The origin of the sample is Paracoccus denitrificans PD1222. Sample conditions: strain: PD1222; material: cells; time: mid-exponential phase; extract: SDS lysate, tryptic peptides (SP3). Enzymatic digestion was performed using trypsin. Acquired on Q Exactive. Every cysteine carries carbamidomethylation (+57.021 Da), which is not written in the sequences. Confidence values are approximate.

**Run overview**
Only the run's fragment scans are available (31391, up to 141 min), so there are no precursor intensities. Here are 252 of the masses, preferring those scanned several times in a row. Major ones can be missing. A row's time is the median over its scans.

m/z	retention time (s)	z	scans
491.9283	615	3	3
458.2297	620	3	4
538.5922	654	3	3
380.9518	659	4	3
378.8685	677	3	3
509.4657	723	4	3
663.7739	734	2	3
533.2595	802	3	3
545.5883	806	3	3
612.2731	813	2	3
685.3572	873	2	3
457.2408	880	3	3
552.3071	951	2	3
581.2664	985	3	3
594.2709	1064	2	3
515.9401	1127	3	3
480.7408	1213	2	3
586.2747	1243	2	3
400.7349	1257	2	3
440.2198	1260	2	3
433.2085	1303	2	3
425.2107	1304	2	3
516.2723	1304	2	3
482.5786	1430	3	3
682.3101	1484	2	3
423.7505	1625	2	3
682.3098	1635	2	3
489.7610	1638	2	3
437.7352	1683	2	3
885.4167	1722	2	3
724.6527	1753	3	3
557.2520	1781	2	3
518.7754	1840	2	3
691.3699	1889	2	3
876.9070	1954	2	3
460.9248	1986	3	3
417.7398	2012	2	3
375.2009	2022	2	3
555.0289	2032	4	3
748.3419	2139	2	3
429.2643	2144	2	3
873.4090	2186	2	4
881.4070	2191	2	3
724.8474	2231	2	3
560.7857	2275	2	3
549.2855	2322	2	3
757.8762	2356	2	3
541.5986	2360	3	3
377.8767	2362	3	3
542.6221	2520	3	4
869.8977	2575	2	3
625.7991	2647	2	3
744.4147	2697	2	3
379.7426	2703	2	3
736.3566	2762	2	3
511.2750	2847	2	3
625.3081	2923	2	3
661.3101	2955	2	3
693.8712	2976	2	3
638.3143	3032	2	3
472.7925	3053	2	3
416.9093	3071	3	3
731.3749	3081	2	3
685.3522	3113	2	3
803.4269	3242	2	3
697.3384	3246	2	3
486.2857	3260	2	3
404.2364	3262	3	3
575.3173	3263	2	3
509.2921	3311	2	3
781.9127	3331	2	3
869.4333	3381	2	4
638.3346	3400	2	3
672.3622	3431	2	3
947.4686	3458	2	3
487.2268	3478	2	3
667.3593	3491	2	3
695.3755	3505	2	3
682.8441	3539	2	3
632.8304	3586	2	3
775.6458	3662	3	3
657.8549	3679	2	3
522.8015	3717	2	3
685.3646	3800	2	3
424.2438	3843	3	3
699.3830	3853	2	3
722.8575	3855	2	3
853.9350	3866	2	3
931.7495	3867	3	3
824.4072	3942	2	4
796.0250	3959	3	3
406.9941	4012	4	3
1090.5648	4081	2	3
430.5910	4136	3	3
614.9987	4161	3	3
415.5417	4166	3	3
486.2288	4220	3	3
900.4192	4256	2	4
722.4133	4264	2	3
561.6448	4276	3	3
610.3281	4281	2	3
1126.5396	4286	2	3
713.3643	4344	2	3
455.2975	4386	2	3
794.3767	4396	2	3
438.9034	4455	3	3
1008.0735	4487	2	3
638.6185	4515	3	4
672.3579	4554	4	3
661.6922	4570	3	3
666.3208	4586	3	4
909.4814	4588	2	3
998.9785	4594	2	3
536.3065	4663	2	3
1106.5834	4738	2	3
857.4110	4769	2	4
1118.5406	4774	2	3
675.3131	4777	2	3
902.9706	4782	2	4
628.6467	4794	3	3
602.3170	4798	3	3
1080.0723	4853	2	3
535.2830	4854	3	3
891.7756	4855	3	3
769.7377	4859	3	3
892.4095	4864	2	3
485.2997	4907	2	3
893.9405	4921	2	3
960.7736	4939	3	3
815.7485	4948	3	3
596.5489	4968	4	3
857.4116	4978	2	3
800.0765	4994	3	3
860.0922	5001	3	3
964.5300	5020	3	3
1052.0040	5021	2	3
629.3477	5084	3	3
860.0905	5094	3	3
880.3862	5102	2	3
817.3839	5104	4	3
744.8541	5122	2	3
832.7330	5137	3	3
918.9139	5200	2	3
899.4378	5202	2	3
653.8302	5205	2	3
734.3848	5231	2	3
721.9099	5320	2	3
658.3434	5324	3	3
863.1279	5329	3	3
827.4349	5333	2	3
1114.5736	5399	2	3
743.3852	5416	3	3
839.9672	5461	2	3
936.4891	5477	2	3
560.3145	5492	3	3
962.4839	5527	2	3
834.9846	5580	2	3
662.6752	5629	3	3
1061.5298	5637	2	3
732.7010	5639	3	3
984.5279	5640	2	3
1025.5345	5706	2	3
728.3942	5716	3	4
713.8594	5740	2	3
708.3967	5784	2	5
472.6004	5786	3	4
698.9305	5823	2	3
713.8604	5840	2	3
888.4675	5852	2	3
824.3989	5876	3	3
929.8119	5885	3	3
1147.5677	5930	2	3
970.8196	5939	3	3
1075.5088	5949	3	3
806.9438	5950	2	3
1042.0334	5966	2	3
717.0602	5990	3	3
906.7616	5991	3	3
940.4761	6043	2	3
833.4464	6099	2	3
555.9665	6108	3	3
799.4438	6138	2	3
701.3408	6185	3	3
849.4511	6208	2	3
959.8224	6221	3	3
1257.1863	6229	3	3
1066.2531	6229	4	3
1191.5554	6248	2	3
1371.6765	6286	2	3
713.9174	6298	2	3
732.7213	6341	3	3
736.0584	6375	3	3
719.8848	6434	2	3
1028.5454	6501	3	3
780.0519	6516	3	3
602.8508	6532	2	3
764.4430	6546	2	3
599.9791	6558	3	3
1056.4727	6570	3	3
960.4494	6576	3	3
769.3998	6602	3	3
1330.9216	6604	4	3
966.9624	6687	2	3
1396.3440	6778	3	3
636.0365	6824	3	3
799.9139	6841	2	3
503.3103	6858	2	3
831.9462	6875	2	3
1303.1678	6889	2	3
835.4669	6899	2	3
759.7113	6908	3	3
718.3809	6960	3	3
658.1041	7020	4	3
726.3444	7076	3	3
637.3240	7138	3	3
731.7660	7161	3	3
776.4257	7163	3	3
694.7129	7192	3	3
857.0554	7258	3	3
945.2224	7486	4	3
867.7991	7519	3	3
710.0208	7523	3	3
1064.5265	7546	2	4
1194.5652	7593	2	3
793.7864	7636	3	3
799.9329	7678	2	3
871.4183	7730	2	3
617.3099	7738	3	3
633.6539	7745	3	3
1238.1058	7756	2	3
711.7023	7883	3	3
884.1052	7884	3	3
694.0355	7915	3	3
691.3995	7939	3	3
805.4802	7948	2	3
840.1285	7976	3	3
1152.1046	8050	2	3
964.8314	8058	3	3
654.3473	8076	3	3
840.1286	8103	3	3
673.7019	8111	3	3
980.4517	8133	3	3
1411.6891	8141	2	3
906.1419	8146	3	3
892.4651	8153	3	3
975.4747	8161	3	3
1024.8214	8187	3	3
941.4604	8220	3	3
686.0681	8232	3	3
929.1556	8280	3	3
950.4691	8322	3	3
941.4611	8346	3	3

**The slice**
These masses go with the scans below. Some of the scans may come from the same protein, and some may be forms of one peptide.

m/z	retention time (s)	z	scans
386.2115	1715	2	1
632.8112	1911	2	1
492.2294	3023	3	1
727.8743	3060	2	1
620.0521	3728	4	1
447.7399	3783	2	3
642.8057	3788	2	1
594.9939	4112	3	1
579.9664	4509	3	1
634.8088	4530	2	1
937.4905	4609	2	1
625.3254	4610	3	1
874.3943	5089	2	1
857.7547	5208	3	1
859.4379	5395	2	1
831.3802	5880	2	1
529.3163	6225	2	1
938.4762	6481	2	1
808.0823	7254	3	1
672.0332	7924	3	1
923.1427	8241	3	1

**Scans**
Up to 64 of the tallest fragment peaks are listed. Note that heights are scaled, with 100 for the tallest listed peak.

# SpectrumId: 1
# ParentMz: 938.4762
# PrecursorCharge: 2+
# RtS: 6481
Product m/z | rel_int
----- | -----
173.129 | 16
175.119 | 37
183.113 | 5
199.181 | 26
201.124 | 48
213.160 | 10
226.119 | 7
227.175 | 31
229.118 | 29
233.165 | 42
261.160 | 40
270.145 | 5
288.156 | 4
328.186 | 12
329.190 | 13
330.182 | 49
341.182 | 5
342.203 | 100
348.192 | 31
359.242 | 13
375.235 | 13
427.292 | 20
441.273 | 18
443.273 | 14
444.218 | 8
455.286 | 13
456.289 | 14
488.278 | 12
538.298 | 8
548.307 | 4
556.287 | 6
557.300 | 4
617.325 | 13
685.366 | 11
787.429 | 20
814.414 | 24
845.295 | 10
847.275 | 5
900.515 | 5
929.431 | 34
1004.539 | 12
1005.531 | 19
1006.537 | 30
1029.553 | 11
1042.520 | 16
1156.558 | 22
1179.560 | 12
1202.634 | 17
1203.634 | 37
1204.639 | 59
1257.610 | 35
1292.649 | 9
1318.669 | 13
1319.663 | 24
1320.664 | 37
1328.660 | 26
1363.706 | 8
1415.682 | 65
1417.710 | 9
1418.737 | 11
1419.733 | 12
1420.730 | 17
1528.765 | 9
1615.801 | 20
Identified fragments: y1 (175.119), y3 (375.235), y4 (538.298), y5 (685.366), y6 (814.414), y7 (929.431), y8 (1042.520), y9 (1156.558), y10 (1257.610), y11 (1328.660), y12 (1415.682), y13 (1528.765), y14 (1615.801), b2 (261.160), b3 (348.192), b5 (548.307), b3-H2O (330.182), a2 (233.165), internal-LS-CO (173.129), internal-LS-H2O (183.113), internal-LS (201.124), internal-LD (229.118), internal-SIS-H2O (270.145), internal-SIS (288.156)
Plausible peptides:
* FLSISATNLDEFYTVR: 0.99

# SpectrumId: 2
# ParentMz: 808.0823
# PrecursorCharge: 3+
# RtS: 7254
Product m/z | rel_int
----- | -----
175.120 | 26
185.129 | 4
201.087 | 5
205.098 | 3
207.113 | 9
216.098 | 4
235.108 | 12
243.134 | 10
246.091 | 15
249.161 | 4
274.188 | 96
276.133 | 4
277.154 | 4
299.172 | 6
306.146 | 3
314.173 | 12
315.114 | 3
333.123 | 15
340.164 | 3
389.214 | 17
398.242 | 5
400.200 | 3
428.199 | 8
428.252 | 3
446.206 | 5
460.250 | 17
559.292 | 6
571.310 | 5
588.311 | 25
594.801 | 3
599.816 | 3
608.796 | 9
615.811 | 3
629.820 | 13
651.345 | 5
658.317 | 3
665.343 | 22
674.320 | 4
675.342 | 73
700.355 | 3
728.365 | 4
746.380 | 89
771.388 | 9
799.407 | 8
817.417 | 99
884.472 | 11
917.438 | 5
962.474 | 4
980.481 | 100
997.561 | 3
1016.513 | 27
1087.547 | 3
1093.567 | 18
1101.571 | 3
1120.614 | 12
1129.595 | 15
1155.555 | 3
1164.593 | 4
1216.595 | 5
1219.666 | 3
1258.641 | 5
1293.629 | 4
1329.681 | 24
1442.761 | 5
Identified fragments: y1 (175.120), y2 (274.188), y3 (389.214), y4 (460.250), y5 (588.311), y6 (675.342), y7 (746.380), y8 (817.417), y9 (980.481), y10 (1093.567), y11 (1164.593), y12 (1293.629), b2 (246.091), b3 (333.123), b4 (446.206), b5 (559.292), b6 (674.320), b8 (917.438), b9 (1016.513), b10 (1129.595), b11 (1258.641), b11(2+) (629.820), b12 (1329.681), b12(2+) (665.343), b13 (1442.761), y6-NH3 (658.317), y7-H2O (728.365), y8-H2O (799.407), y9-H2O (962.474), b3-H2O (315.114), b4-H2O (428.199), internal-AL (185.129), internal-EA (201.087), internal-YA-CO (207.113), internal-SQ (216.098), internal-YA (235.108), internal-IE (243.134), internal-LY-CO (249.161), internal-LY (277.154), internal-YAA (306.146), internal-IEA (314.173), internal-NSLI (428.252)
Plausible peptides:
* MNSLIDKDVIEALYAASQADVR: 0.99

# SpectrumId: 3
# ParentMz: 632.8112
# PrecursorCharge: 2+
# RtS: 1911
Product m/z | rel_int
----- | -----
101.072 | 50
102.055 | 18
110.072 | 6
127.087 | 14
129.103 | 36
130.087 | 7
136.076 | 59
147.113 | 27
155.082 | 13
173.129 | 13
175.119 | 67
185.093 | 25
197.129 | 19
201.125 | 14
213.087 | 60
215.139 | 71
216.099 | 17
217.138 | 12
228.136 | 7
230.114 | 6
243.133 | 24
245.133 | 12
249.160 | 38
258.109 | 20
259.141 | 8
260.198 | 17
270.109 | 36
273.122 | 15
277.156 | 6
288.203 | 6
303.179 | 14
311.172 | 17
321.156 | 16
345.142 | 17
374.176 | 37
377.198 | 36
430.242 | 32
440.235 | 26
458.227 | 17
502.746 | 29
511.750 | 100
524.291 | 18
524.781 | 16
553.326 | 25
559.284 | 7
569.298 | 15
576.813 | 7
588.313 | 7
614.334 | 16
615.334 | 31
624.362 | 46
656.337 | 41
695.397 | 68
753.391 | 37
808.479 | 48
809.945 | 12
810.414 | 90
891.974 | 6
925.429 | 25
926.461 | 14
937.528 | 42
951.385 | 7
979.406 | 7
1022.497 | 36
Identified fragments: y1 (175.119), y4 (430.242), y5 (559.284), y6 (656.337), y7 (753.391), y7(2+) (377.198), y8 (810.414), y9 (925.429), y10 (1022.497), y10(2+) (511.750), b2 (243.133), y2-NH3 (259.141), y10-H2O(2+) (502.746), a1 (102.055), a2 (215.139), internal-PDG (270.109)
Plausible peptides:
* ELPDGPPEGPTR: 0.99
Another precursor seems to contribute: LSQELAALHQR/2 at m/z 633.35, with b2 (201.125), y2 (303.179), y3 (440.235), b4 (458.227), y4 (553.326), y5 (624.362), y6 (695.397), y7 (808.479), y8 (937.528)

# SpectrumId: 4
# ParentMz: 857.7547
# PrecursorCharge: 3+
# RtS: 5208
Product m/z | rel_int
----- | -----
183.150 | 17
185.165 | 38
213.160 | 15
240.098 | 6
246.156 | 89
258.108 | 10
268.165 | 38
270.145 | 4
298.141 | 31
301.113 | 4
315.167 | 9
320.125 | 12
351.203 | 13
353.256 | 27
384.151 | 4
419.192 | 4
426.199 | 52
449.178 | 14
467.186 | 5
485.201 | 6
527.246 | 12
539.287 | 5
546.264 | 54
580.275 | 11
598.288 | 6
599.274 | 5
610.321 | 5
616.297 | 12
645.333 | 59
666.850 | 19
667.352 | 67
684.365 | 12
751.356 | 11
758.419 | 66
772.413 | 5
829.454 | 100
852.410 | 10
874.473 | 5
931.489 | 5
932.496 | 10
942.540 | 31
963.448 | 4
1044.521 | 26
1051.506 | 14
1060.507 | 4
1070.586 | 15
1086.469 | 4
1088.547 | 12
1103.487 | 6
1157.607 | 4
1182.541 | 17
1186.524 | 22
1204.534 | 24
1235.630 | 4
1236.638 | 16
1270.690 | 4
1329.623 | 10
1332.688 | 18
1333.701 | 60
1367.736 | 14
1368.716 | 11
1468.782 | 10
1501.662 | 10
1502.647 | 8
Identified fragments: y2 (246.156), y5 (546.264), y6 (645.333), y7 (758.419), y8 (829.454), y9 (942.540), y10 (1070.586), y12 (1270.690), y13 (1367.736), y13(2+) (684.365), y14 (1468.782), b3 (301.113), b6 (616.297), b11 (1103.487), b12 (1204.534), b15 (1501.662), b4-H2O (384.151), b5-H2O (485.201), b6-H2O (598.288), b6-NH3 (599.274), b11-NH3 (1086.469), b12-H2O (1186.524), internal-LV-CO (185.165), internal-LV (213.160), internal-EQ-H2O (240.098), internal-EQ (258.108), internal-TPA (270.145), internal-PAE (298.141), internal-PAEQ (426.199), internal-PAEQL (539.287), internal-PAEQLA (610.321)
Plausible peptides:
* EGNTTLSDDGLTPAEQLALVNADAR: 0.99

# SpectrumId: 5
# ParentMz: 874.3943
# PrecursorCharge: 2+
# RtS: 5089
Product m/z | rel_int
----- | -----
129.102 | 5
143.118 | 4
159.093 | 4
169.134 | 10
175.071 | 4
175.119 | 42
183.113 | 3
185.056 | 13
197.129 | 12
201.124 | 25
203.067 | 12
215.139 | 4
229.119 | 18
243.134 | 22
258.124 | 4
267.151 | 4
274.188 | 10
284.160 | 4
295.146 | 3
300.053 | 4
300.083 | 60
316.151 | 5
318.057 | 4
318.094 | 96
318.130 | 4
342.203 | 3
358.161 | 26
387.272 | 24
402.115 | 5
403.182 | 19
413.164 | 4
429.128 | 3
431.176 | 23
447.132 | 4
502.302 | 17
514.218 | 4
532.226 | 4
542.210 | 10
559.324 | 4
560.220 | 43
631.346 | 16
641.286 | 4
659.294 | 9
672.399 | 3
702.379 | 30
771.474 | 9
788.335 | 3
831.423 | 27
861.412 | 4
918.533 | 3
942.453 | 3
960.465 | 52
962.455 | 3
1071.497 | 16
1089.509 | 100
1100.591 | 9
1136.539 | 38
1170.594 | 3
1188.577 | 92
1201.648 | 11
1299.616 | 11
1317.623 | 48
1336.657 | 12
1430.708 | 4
Identified fragments: y1 (175.119), y2 (274.188), y3 (387.272), y4 (502.302), y5 (631.346), y6 (702.379), y7 (831.423), y8 (960.465), y9 (1089.509), y10 (1188.577), y11 (1317.623), y12 (1430.708), b2 (203.067), b3 (318.094), b4 (431.176), b5 (560.220), b6 (659.294), b7 (788.335), y8-H2O (942.453), y9-H2O (1071.497), y11-H2O (1299.616), b2-H2O (185.056), b3-H2O (300.083), b4-H2O (413.164), b5-H2O (542.210), a2 (175.071), a4 (403.182), a5 (532.226), internal-DL-CO (201.124), internal-LE-CO (215.139), internal-DL (229.119), internal-LE (243.134), internal-SDL (316.151), internal-LEV (342.203), internal-DLE (358.161)
Plausible peptides:
* DSDLEVEEEAEDLVR: 0.99

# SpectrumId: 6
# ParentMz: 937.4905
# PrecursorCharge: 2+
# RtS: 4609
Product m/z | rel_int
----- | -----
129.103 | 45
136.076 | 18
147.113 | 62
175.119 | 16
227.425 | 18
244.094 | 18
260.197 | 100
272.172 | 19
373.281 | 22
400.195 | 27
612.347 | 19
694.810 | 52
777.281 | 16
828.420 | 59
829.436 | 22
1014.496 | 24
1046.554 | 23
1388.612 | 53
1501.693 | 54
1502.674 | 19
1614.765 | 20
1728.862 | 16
Identified fragments: y1 (147.113), y2 (260.197), y3 (373.281), y9 (1046.554), b3 (400.195), b5 (612.347), b7 (828.420), b12 (1388.612), b12(2+) (694.810), b13 (1501.693), b14 (1614.765), y1-H2O (129.103), internal-QD (244.094)
Plausible peptides:
* RQDIVTDGEMQDLILK: 0.99

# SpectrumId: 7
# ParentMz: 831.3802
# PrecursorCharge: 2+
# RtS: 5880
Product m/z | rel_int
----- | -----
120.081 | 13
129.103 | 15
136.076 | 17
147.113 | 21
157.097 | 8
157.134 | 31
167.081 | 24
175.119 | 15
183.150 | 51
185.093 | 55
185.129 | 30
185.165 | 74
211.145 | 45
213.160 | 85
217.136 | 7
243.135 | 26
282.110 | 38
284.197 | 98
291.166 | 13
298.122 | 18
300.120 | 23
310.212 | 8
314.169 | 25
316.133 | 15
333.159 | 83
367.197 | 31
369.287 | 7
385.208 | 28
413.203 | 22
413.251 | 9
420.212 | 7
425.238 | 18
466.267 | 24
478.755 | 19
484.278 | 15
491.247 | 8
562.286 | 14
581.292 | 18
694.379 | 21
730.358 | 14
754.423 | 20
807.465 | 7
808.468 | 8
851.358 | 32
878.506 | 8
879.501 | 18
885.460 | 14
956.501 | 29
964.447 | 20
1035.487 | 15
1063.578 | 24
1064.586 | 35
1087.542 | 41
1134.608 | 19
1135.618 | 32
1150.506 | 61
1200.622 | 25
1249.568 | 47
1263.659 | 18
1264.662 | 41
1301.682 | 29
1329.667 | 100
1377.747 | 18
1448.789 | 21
Identified fragments: y1 (147.113), y3 (291.166), y4 (420.212), y5 (491.247), y6 (562.286), y8 (851.358), y9 (964.447), y10 (1035.487), y11 (1150.506), y12 (1249.568), y14(2+) (730.358), b3 (300.120), b4 (413.203), y1-H2O (129.103), b3-H2O (282.110), a4 (385.208)
Plausible peptides:
* DSPIVDALCEAAESGK: 0.90

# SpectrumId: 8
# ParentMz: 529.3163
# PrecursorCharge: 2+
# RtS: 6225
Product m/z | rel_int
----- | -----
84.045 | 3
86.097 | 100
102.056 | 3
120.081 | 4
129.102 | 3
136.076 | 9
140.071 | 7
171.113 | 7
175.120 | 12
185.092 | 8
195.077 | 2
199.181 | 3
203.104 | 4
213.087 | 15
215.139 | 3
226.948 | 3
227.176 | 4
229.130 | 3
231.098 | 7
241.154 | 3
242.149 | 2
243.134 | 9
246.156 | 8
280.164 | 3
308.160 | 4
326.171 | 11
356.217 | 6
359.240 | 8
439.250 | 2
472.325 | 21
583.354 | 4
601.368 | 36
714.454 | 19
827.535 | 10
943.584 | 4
Identified fragments: y1 (175.120), y2 (246.156), y3 (359.240), y4 (472.325), y5 (601.368), y6 (714.454), y7 (827.535), b2 (231.098), y2-NH3 (229.130), y5-H2O (583.354), b2-H2O (213.087), b3-H2O (326.171), b4-H2O (439.250), a1 (102.056), a2 (203.104), internal-LL-CO (199.181), internal-TL (215.139), internal-LL (227.176), internal-LE (243.134), internal-LLE (356.217), imm E-H2O (84.045), imm L/I (86.097)
Plausible peptides:
* ETLLELIAR: 0.99

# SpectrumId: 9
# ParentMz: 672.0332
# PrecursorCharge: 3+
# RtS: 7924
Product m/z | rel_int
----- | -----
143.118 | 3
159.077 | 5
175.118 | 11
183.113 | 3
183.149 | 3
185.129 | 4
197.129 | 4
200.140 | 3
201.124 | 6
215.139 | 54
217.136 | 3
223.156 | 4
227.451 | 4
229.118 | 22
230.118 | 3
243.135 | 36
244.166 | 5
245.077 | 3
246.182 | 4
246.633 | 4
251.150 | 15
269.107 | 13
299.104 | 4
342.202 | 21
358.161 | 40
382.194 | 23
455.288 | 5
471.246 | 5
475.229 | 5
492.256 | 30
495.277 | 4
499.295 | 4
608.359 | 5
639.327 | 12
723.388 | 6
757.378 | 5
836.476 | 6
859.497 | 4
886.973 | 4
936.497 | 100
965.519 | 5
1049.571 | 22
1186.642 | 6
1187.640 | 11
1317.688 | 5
Identified fragments: y1 (175.118), y4 (492.256), y4(2+) (246.633), y5 (639.327), y8 (936.497), y9 (1049.571), y10 (1186.642), y11 (1317.688), b2 (243.135), b3 (358.161), b4 (471.246), b8 (965.519), y4-NH3 (475.229), a2 (215.139), internal-SL-H2O (183.113), internal-SL (201.124), internal-HL-CO (223.156), internal-DL (229.118), internal-ED (245.077), internal-HL (251.150), internal-MH (269.107), internal-DLL (342.202), internal-LMH (382.194), internal-DLLL (455.288), internal-LLMH (495.277)
Plausible peptides:
* LEDLLLMHLPSLFPGYR: 0.99

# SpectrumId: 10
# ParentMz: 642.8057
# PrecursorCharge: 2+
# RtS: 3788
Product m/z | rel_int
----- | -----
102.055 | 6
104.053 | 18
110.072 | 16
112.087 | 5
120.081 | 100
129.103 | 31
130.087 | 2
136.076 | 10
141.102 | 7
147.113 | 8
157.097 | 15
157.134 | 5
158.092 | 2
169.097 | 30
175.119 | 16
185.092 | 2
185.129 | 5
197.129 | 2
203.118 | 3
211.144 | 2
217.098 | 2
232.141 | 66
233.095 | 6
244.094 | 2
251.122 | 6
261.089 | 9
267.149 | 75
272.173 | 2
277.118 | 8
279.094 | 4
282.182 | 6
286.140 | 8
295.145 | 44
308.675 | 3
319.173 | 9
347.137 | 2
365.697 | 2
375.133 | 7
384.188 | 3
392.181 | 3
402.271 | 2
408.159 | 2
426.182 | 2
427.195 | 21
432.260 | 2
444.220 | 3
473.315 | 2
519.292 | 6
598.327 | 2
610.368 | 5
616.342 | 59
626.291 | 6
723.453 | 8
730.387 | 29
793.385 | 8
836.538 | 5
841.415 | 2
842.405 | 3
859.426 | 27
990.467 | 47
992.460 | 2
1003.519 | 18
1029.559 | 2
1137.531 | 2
Identified fragments: y1 (175.119), y2 (232.141), y3 (319.173), y4 (432.260), y5 (519.292), y6 (616.342), y6(2+) (308.675), y7 (730.387), y7(2+) (365.697), y8 (859.426), y9 (990.467), y10 (1137.531), b2 (295.145), b3 (426.182), y1-NH3 (158.092), y6-H2O (598.327), y8-H2O (841.415), y8-NH3 (842.405), a2 (267.149), internal-PS-CO (157.097), internal-PS (185.092), internal-ME-CO (233.095), internal-EN (244.094), internal-ME (261.089), internal-MEN (375.133), internal-FME (408.159), imm E (102.055), imm M (104.053), imm R-NH3 (112.087), imm F (120.081)
Plausible peptides:
* FFMENPSLSGR: 0.99

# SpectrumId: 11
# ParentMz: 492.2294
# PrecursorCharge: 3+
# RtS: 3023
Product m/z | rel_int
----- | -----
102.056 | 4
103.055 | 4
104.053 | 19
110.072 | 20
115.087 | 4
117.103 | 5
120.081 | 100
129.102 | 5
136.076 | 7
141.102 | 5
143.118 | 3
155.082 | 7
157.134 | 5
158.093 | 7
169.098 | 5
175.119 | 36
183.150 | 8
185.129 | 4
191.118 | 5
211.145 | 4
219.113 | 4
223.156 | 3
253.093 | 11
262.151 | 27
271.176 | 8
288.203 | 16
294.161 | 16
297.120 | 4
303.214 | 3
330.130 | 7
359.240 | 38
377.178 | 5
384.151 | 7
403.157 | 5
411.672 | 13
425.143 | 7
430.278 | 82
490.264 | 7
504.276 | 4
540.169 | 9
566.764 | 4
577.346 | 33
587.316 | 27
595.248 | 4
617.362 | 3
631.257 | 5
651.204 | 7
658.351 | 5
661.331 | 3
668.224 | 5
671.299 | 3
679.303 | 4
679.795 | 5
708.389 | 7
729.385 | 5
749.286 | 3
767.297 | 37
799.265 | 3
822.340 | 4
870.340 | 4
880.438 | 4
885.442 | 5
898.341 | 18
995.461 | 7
Identified fragments: y1 (175.119), y2 (288.203), y3 (359.240), y4 (430.278), y5 (577.346), y6 (708.389), y8 (880.438), y9 (995.461), y10(2+) (566.764), b5 (595.248), b7 (767.297), b7(2+) (384.151), b8 (898.341), y1-NH3 (158.093), y2-NH3 (271.176), y12-H2O(2+) (679.303), y12-NH3(2+) (679.795), b7-H2O (749.286), a8 (870.340), internal-AI-CO (157.134), internal-AI (185.129), internal-FA-CO (191.118), internal-FA (219.113), internal-DH (253.093), internal-DHDG (425.143), imm M (104.053), imm H (110.072), imm F (120.081)
Plausible peptides:
* VQDHDGDMFAAIR: 0.99

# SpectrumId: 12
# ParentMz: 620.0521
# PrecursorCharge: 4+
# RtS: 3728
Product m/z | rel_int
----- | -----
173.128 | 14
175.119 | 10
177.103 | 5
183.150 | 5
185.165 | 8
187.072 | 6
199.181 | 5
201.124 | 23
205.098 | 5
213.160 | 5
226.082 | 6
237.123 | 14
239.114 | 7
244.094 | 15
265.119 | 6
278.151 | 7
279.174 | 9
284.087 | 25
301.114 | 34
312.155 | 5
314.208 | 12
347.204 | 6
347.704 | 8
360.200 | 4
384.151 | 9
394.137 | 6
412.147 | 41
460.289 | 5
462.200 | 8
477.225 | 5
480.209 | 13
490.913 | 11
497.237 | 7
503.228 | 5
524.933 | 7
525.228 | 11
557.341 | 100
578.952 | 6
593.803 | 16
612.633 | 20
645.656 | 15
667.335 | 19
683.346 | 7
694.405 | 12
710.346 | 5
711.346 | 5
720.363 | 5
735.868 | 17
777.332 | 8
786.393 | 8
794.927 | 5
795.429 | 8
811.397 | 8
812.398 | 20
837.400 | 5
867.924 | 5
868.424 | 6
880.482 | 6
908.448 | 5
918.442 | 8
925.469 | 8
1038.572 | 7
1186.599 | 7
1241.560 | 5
Identified fragments: y1 (175.119), y3 (347.204), y4 (460.289), y5 (557.341), y5(2+) (279.174), y6 (694.405), y6(2+) (347.704), y11 (1186.599), y11(2+) (593.803), y12(2+) (667.335), y13(2+) (735.868), y13(3+) (490.913), y14(2+) (786.393), y15(2+) (867.924), y15(3+) (578.952), y16(2+) (918.442), y16(3+) (612.633), y17(3+) (645.656), y18(3+) (683.346), b2 (187.072), b3-H2O (284.087), b4-H2O (412.147), b5-H2O (525.228), internal-VT-CO (173.128), internal-FG-CO (177.103), internal-LV-CO (185.165), internal-VT (201.124), internal-FG (205.098), internal-LV (213.160), internal-TY-CO (237.123), internal-TH (239.114), internal-DQ (244.094), internal-TY (265.119), internal-GDQ (301.114), internal-LVT (314.208), internal-TYTH (503.228), y15(2+) iso1 (868.424)
Plausible peptides:
* EGDQLVTYTHFGTGNYHPITAR: 0.99

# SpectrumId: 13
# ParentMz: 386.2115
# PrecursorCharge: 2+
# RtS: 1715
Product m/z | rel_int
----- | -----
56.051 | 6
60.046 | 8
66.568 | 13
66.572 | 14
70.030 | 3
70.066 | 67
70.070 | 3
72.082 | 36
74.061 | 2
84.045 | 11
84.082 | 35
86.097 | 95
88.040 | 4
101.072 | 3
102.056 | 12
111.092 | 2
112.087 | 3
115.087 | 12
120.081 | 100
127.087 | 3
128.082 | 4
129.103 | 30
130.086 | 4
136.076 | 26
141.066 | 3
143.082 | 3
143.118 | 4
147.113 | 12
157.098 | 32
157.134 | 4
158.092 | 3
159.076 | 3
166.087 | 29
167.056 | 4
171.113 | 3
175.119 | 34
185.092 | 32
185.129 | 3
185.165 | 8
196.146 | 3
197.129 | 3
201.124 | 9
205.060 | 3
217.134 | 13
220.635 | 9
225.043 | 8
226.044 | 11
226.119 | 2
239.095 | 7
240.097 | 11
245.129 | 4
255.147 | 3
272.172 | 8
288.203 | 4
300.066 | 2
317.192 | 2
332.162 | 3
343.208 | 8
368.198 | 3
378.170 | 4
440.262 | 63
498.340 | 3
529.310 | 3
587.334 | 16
Identified fragments: y1 (175.119), y2 (272.172), y3 (343.208), y4 (440.262), y4(2+) (220.635), y5 (587.334), b2 (185.092), b3 (332.162), y1-NH3 (158.092), y2-NH3 (255.147), a1 (60.046), a2 (157.098), internal-PF-CO (217.134), internal-PF (245.129), imm P (70.066), imm R-NH3 (112.087), imm F (120.081)
Plausible peptides:
* SPFPAPR: 0.99

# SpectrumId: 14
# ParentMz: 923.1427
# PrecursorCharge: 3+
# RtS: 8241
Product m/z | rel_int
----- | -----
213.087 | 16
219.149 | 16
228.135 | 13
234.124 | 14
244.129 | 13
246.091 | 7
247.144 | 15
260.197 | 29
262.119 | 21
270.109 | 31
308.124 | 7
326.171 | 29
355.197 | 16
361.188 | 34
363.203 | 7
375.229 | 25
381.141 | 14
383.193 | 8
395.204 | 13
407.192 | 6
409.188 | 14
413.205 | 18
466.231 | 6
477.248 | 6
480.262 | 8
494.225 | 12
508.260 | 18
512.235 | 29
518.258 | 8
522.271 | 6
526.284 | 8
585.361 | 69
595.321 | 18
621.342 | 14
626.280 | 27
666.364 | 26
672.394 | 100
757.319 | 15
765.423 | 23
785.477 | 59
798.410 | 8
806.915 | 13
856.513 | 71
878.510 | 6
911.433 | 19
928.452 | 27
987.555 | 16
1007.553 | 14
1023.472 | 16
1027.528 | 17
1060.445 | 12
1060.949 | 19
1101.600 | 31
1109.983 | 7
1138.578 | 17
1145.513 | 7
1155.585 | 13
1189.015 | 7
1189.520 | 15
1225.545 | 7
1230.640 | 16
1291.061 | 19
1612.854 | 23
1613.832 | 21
Identified fragments: y2 (260.197), y5 (585.361), y6 (672.394), y7 (785.477), y8 (856.513), y9 (987.555), y10 (1101.600), y11 (1230.640), y15(2+) (806.915), b2 (247.144), b3 (361.188), b4 (508.260), b5 (621.342), b8 (928.452), b9 (1027.528), b10 (1155.585), y15-NH3(2+) (798.410), b8-NH3 (911.433), a2 (219.149), a4 (480.262), internal-PD (213.087), internal-VQ (228.135), internal-FN-CO (234.124), internal-NM (246.091), internal-FN (262.119), internal-PDG (270.109), internal-SGY (308.124), internal-PID (326.171), internal-PDGL (383.193), internal-SGYV (407.192), internal-FNF (409.188), internal-SPID (413.205), internal-PDGLE (512.235), internal-FNFL (522.271), internal-PDGLEN (626.280)
Plausible peptides:
* VFNFLSGYVQPDGLENMAISPIDLK: 0.99
Another precursor seems to contribute: GLDYHLVDLTEDDAAMELVASLGYR/3 at m/z 922.79, with y3 (395.204), y5 (595.321), y7 (765.423), y8 (878.510), y9 (1007.553)

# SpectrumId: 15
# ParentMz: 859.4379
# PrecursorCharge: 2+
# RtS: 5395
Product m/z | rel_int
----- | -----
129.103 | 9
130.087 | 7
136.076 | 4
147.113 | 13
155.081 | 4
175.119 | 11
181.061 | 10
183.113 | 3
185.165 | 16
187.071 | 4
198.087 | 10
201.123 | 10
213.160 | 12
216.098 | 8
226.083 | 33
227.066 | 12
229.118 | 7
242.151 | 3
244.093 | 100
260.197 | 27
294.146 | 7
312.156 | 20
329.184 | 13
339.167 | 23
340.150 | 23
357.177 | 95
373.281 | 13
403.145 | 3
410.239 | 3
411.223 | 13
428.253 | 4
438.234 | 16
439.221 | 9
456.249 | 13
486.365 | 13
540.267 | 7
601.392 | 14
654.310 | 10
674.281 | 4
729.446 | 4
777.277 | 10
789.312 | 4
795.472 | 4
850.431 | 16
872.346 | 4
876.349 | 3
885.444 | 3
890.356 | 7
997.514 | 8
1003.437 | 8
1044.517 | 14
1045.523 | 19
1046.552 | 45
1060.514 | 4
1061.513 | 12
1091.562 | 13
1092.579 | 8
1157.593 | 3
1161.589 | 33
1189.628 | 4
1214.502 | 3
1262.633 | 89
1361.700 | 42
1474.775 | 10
Against scan 6, the neutral mass is about 156.11 Da lighter. The peaks in common include that scan's y1, y2, y3 and y9. Shifted by that mass: that scan's b3 to 244.093 (b2 here), b5 to 456.249 (b4 here).
Identified fragments: y1 (147.113), y2 (260.197), y3 (373.281), y4 (486.365), y5 (601.392), y6 (729.446), y9 (1046.552), y10 (1161.589), y11 (1262.633), y12 (1361.700), y13 (1474.775), b2 (244.093), b3 (357.177), b4 (456.249), y1-H2O (129.103), y1-NH3 (130.087), b2-H2O (226.083), b2-NH3 (227.066), b3-H2O (339.167), b3-NH3 (340.150), b4-H2O (438.234), b4-NH3 (439.221), b5-NH3 (540.267), b6-H2O (654.310), b11-H2O (1214.502), a2 (216.098), a3 (329.184), a4 (428.253), p-H2O(2+) (850.431), internal-VT-H2O (183.113), internal-IV-CO (185.165), internal-GE (187.071), internal-VT (201.123), internal-IV (213.160), internal-DI (229.118), internal-TDGE (403.145)
Plausible peptides:
* QDIVTDGEMQDLILK: 0.99

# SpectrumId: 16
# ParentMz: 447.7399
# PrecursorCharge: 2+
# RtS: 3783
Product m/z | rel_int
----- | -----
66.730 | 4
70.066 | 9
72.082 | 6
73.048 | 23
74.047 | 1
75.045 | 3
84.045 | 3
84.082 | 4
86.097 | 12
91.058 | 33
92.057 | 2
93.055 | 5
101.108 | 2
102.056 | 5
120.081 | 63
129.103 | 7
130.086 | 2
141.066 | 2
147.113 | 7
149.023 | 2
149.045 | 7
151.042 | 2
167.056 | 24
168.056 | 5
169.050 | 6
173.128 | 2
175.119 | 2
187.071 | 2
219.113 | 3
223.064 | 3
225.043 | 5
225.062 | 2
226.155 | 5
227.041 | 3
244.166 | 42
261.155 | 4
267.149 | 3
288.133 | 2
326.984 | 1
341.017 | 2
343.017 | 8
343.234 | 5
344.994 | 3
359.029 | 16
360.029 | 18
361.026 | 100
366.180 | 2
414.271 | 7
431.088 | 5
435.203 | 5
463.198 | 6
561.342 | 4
Identified fragments: y1 (147.113), y2 (244.166), y3 (343.234), y4 (414.271), y5 (561.342), b2 (187.071), y1-H2O (129.103), y1-NH3 (130.086), y2-H2O (226.155), b4-H2O (463.198), a1 (102.056), internal-FFA (366.180), imm P (70.066), imm V (72.082), imm E-H2O (84.045), imm K-NH3 (84.082), imm K (101.108), imm F (120.081)
Plausible peptides:
* EGFFAVPK: 0.99

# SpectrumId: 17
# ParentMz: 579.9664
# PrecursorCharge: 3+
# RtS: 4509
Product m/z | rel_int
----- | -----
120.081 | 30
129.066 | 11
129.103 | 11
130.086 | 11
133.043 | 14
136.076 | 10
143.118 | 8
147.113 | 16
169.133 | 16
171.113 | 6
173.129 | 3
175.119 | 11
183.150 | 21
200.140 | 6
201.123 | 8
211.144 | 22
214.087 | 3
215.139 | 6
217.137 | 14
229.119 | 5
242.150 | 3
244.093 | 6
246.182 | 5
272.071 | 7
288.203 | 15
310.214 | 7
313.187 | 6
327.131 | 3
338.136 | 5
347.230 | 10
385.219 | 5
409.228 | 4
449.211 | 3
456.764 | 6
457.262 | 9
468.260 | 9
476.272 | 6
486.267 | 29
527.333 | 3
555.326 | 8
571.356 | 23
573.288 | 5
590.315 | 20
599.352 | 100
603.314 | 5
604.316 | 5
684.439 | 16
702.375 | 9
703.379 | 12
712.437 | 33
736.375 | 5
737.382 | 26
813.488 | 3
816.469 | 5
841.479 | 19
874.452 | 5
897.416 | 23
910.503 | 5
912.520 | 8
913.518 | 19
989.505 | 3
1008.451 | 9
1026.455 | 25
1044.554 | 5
Identified fragments: y1 (147.113), y2 (246.182), y3 (347.230), y4 (476.272), y5 (590.315), y6 (737.382), y7 (897.416), y7(2+) (449.211), y8 (1026.455), b3 (385.219), b4 (486.267), b5 (599.352), b6 (712.437), b7 (841.479), y1-H2O (129.103), y1-NH3 (130.086), y5-NH3 (573.288), y8-H2O (1008.451), b2-NH3(2+) (120.081), b4-H2O (468.260), a5 (571.356), a6 (684.439), a7 (813.488), internal-TV-CO (173.129), internal-TV (201.123), internal-TL (215.139), internal-VE (229.119), internal-NE (244.093), imm C(cam) (133.043)
Plausible peptides:
* RVETLIECFNETVK: 0.99

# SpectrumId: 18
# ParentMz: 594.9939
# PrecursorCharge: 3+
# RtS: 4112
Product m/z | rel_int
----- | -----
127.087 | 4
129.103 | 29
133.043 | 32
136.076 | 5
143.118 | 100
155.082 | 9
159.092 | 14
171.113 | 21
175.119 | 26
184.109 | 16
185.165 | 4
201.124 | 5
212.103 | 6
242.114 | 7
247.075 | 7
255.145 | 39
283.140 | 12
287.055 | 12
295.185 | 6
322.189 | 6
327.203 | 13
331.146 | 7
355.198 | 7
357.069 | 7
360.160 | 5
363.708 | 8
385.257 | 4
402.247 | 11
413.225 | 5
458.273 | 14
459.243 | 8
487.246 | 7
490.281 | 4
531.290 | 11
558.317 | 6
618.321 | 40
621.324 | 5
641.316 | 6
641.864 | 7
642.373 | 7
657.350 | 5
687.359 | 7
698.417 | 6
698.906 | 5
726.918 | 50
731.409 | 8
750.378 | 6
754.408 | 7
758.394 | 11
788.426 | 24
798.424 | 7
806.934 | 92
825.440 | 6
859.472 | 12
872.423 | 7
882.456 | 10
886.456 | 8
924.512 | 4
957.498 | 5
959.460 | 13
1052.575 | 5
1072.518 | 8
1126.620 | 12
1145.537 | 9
Identified fragments: y1 (175.119), y3 (402.247), y4 (531.290), y5 (618.321), y6 (731.409), y7 (788.426), y8 (859.472), y11 (1126.620), y12(2+) (641.864), y13(2+) (698.417), y14(2+) (726.918), y15(2+) (806.934), b2 (171.113), b3 (331.146), b6 (657.350), b7 (754.408), b9 (924.512), b11 (1052.575), y15-NH3(2+) (798.424), a2 (143.118), internal-PG-CO (127.087), internal-PG (155.082), internal-LS (201.124), internal-CGLR (487.246), imm C(cam) (133.043)
Plausible peptides:
* GICGLRPGIAGLSENIR: 0.99

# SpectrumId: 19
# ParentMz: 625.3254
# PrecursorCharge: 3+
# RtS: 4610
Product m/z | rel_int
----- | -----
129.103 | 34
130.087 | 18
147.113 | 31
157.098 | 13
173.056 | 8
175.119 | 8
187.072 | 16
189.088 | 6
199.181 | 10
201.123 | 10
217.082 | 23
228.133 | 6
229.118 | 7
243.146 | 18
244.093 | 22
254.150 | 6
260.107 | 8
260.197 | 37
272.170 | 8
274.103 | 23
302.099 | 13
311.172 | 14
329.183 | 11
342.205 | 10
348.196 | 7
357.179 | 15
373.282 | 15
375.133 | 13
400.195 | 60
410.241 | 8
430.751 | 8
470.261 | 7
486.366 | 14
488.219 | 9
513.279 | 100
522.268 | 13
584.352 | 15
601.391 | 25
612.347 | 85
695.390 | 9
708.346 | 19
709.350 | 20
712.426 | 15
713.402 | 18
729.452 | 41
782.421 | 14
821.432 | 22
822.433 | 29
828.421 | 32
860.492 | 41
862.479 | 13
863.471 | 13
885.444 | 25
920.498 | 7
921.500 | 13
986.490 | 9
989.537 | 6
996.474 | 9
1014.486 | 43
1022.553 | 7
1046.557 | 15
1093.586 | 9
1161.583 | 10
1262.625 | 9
Same neutral mass as scan 6, in a different charge state and at about the same time. Shared peaks include that scan's b3, b5, b7, y1, y2, y3 and y9.
Identified fragments: y1 (147.113), y2 (260.197), y3 (373.282), y4 (486.366), y5 (601.391), y6 (729.452), y7 (860.492), y7(2+) (430.751), y8 (989.537), y9 (1046.557), y10 (1161.583), y11 (1262.625), b3 (400.195), b4 (513.279), b5 (612.347), b6 (713.402), b7 (828.421), b8 (885.444), b9 (1014.486), y1-H2O (129.103), y1-NH3 (130.087), y6-NH3 (712.426), b6-H2O (695.390), b6-H2O(2+) (348.196), b9-H2O (996.474), a5 (584.352), a9 (986.490), internal-DG (173.056), internal-GE (187.072), internal-TD-CO (189.088), internal-VT (201.123), internal-TD (217.082), internal-DI (229.118), internal-QD (244.093), internal-MQ (260.107), internal-TDG (274.103), internal-DGE (302.099), internal-DLI (342.205), internal-QDI (357.179), internal-MQD (375.133), internal-QDLI (470.261), internal-MQDL (488.219)
Plausible peptides:
* RQDIVTDGEMQDLILK: 0.99
Another precursor seems to contribute: GVATVIWSYPR/2 at m/z 624.84, with b2 (157.098), y1 (175.119), b3 (228.133), y2 (272.170), b4 (329.183), y4 (522.268), y5 (708.346), y6 (821.432), y7 (920.498)

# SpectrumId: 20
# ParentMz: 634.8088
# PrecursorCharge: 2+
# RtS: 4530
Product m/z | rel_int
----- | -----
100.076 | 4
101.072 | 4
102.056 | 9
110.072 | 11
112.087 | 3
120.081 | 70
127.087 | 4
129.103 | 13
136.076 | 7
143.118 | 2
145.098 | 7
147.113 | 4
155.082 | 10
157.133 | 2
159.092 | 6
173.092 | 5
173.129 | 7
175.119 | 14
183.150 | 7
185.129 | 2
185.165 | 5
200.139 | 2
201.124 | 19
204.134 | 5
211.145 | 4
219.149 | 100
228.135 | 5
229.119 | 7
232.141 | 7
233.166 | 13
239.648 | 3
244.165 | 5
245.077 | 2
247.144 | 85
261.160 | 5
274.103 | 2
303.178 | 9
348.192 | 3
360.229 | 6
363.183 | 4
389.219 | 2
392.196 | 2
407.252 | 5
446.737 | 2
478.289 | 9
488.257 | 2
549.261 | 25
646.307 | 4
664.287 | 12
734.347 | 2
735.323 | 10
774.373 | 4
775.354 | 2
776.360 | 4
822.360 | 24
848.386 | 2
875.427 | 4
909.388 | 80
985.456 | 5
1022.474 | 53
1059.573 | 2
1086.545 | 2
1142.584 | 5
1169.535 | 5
Identified fragments: y1 (175.119), y2 (232.141), y3 (363.183), y4 (549.261), y5 (664.287), y6 (735.323), y7 (822.360), y8 (909.388), y9 (1022.474), y10 (1169.535), b2 (247.144), b3 (360.229), a2 (219.149), internal-IS-CO (173.129), internal-IS (201.124), internal-FI-CO (233.166), internal-FI (261.160), internal-SAD (274.103), internal-FIS (348.192), imm R-NH3 (112.087), imm F (120.081), imm W (159.092)
Plausible peptides:
* VFISSADWMGR: 0.99
Another precursor seems to contribute: RLHALEGDTIVSYVHNAAAEGMGK/4 at m/z 635.57, with y1 (147.113), y2 (204.134), y4 (392.196), b3 (407.252), b4 (478.289), y8 (734.347), y10 (985.456)

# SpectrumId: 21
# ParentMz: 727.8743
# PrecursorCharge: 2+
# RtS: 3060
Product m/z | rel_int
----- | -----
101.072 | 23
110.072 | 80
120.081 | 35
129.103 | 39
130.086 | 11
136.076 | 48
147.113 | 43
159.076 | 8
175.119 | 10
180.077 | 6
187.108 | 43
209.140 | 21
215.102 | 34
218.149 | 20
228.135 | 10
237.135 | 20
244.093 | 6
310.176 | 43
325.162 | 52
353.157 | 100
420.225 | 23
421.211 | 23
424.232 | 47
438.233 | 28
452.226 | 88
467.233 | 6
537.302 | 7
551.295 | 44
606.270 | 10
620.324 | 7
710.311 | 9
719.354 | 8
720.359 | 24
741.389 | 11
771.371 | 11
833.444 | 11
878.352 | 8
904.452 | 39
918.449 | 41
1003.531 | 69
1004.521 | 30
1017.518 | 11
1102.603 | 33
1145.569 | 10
Identified fragments: y1 (147.113), y2 (310.176), y3 (438.233), y4 (537.302), y6 (741.389), y7 (904.452), y8 (1003.531), y9 (1102.603), y10(2+) (620.324), b4 (353.157), b5 (452.226), b6 (551.295), b8 (771.371), b9 (918.449), b10 (1017.518), b11 (1145.569), y1-H2O (129.103), y1-NH3 (130.086), y3-H2O (420.225), y3-NH3 (421.211), a4 (325.162), a5 (424.232), p-NH3(2+) (719.354), internal-HV-CO (209.140), internal-VQ (228.135), internal-HV (237.135), imm Q (101.072), imm H (110.072), imm F (120.081), imm Y (136.076)
Plausible peptides:
* SGAHVVYGFVQYK: 0.99

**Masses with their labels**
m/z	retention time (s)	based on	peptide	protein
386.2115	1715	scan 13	SPFPAPR	ppk
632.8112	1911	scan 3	ELPDGPPEGPTR	ppk
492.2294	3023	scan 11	VQDHDGDMFAAIR	ppk
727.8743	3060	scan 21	SGAHVVYGFVQYK	ppk
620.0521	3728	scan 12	EGDQLVTYTHFGTGNYHPITAR	ppk
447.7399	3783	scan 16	EGFFAVPK	gatC
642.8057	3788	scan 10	FFMENPSLSGR	ppk
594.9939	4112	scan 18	GICGLRPGIAGLSENIR	ppk
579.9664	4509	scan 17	RVETLIECFNETVK	ppk
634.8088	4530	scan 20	VFISSADWMGR	ppk
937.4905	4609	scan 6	RQDIVTDGEMQDLILK	gatC
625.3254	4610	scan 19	RQDIVTDGEMQDLILK	gatC
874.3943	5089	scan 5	DSDLEVEEEAEDLVR	ppk
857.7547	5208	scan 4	EGNTTLSDDGLTPAEQLALVNADAR	ppk
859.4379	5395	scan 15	QDIVTDGEMQDLILK	gatC
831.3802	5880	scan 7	DSPIVDALCEAAESGK	ppk
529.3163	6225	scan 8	ETLLELIAR	ppk
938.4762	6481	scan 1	FLSISATNLDEFYTVR	ppk
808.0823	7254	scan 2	MNSLIDKDVIEALYAASQADVR	ppk
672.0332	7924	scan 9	LEDLLLMHLPSLFPGYR	ppk
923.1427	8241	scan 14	VFNFLSGYVQPDGLENMAISPIDLK	ppk

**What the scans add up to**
- Scans 1, 2, 3, 4, 5, 7, 8, 9, 10, 11, 12, 13, 14, 17, 18, 20 and 21: 17 peptides of Polyphosphate kinase (ppk, A1B1L3). These scans cover residues 9-27, 59-74, 84-108, 217-233, 245-259, 337-349, 391-406, 433-445, 457-478, 499-532, 549-570, 577-593, 623-633, 638-651 and 695-705 of its 721 residues.
- Scans 6, 15, 16 and 19: 3 peptides of Aspartyl/glutamyl-tRNA(Asn/Gln) amidotransferase subunit C (gatC, A1AZJ3). These scans cover residues 63-78 and 85-92 of its 95 residues.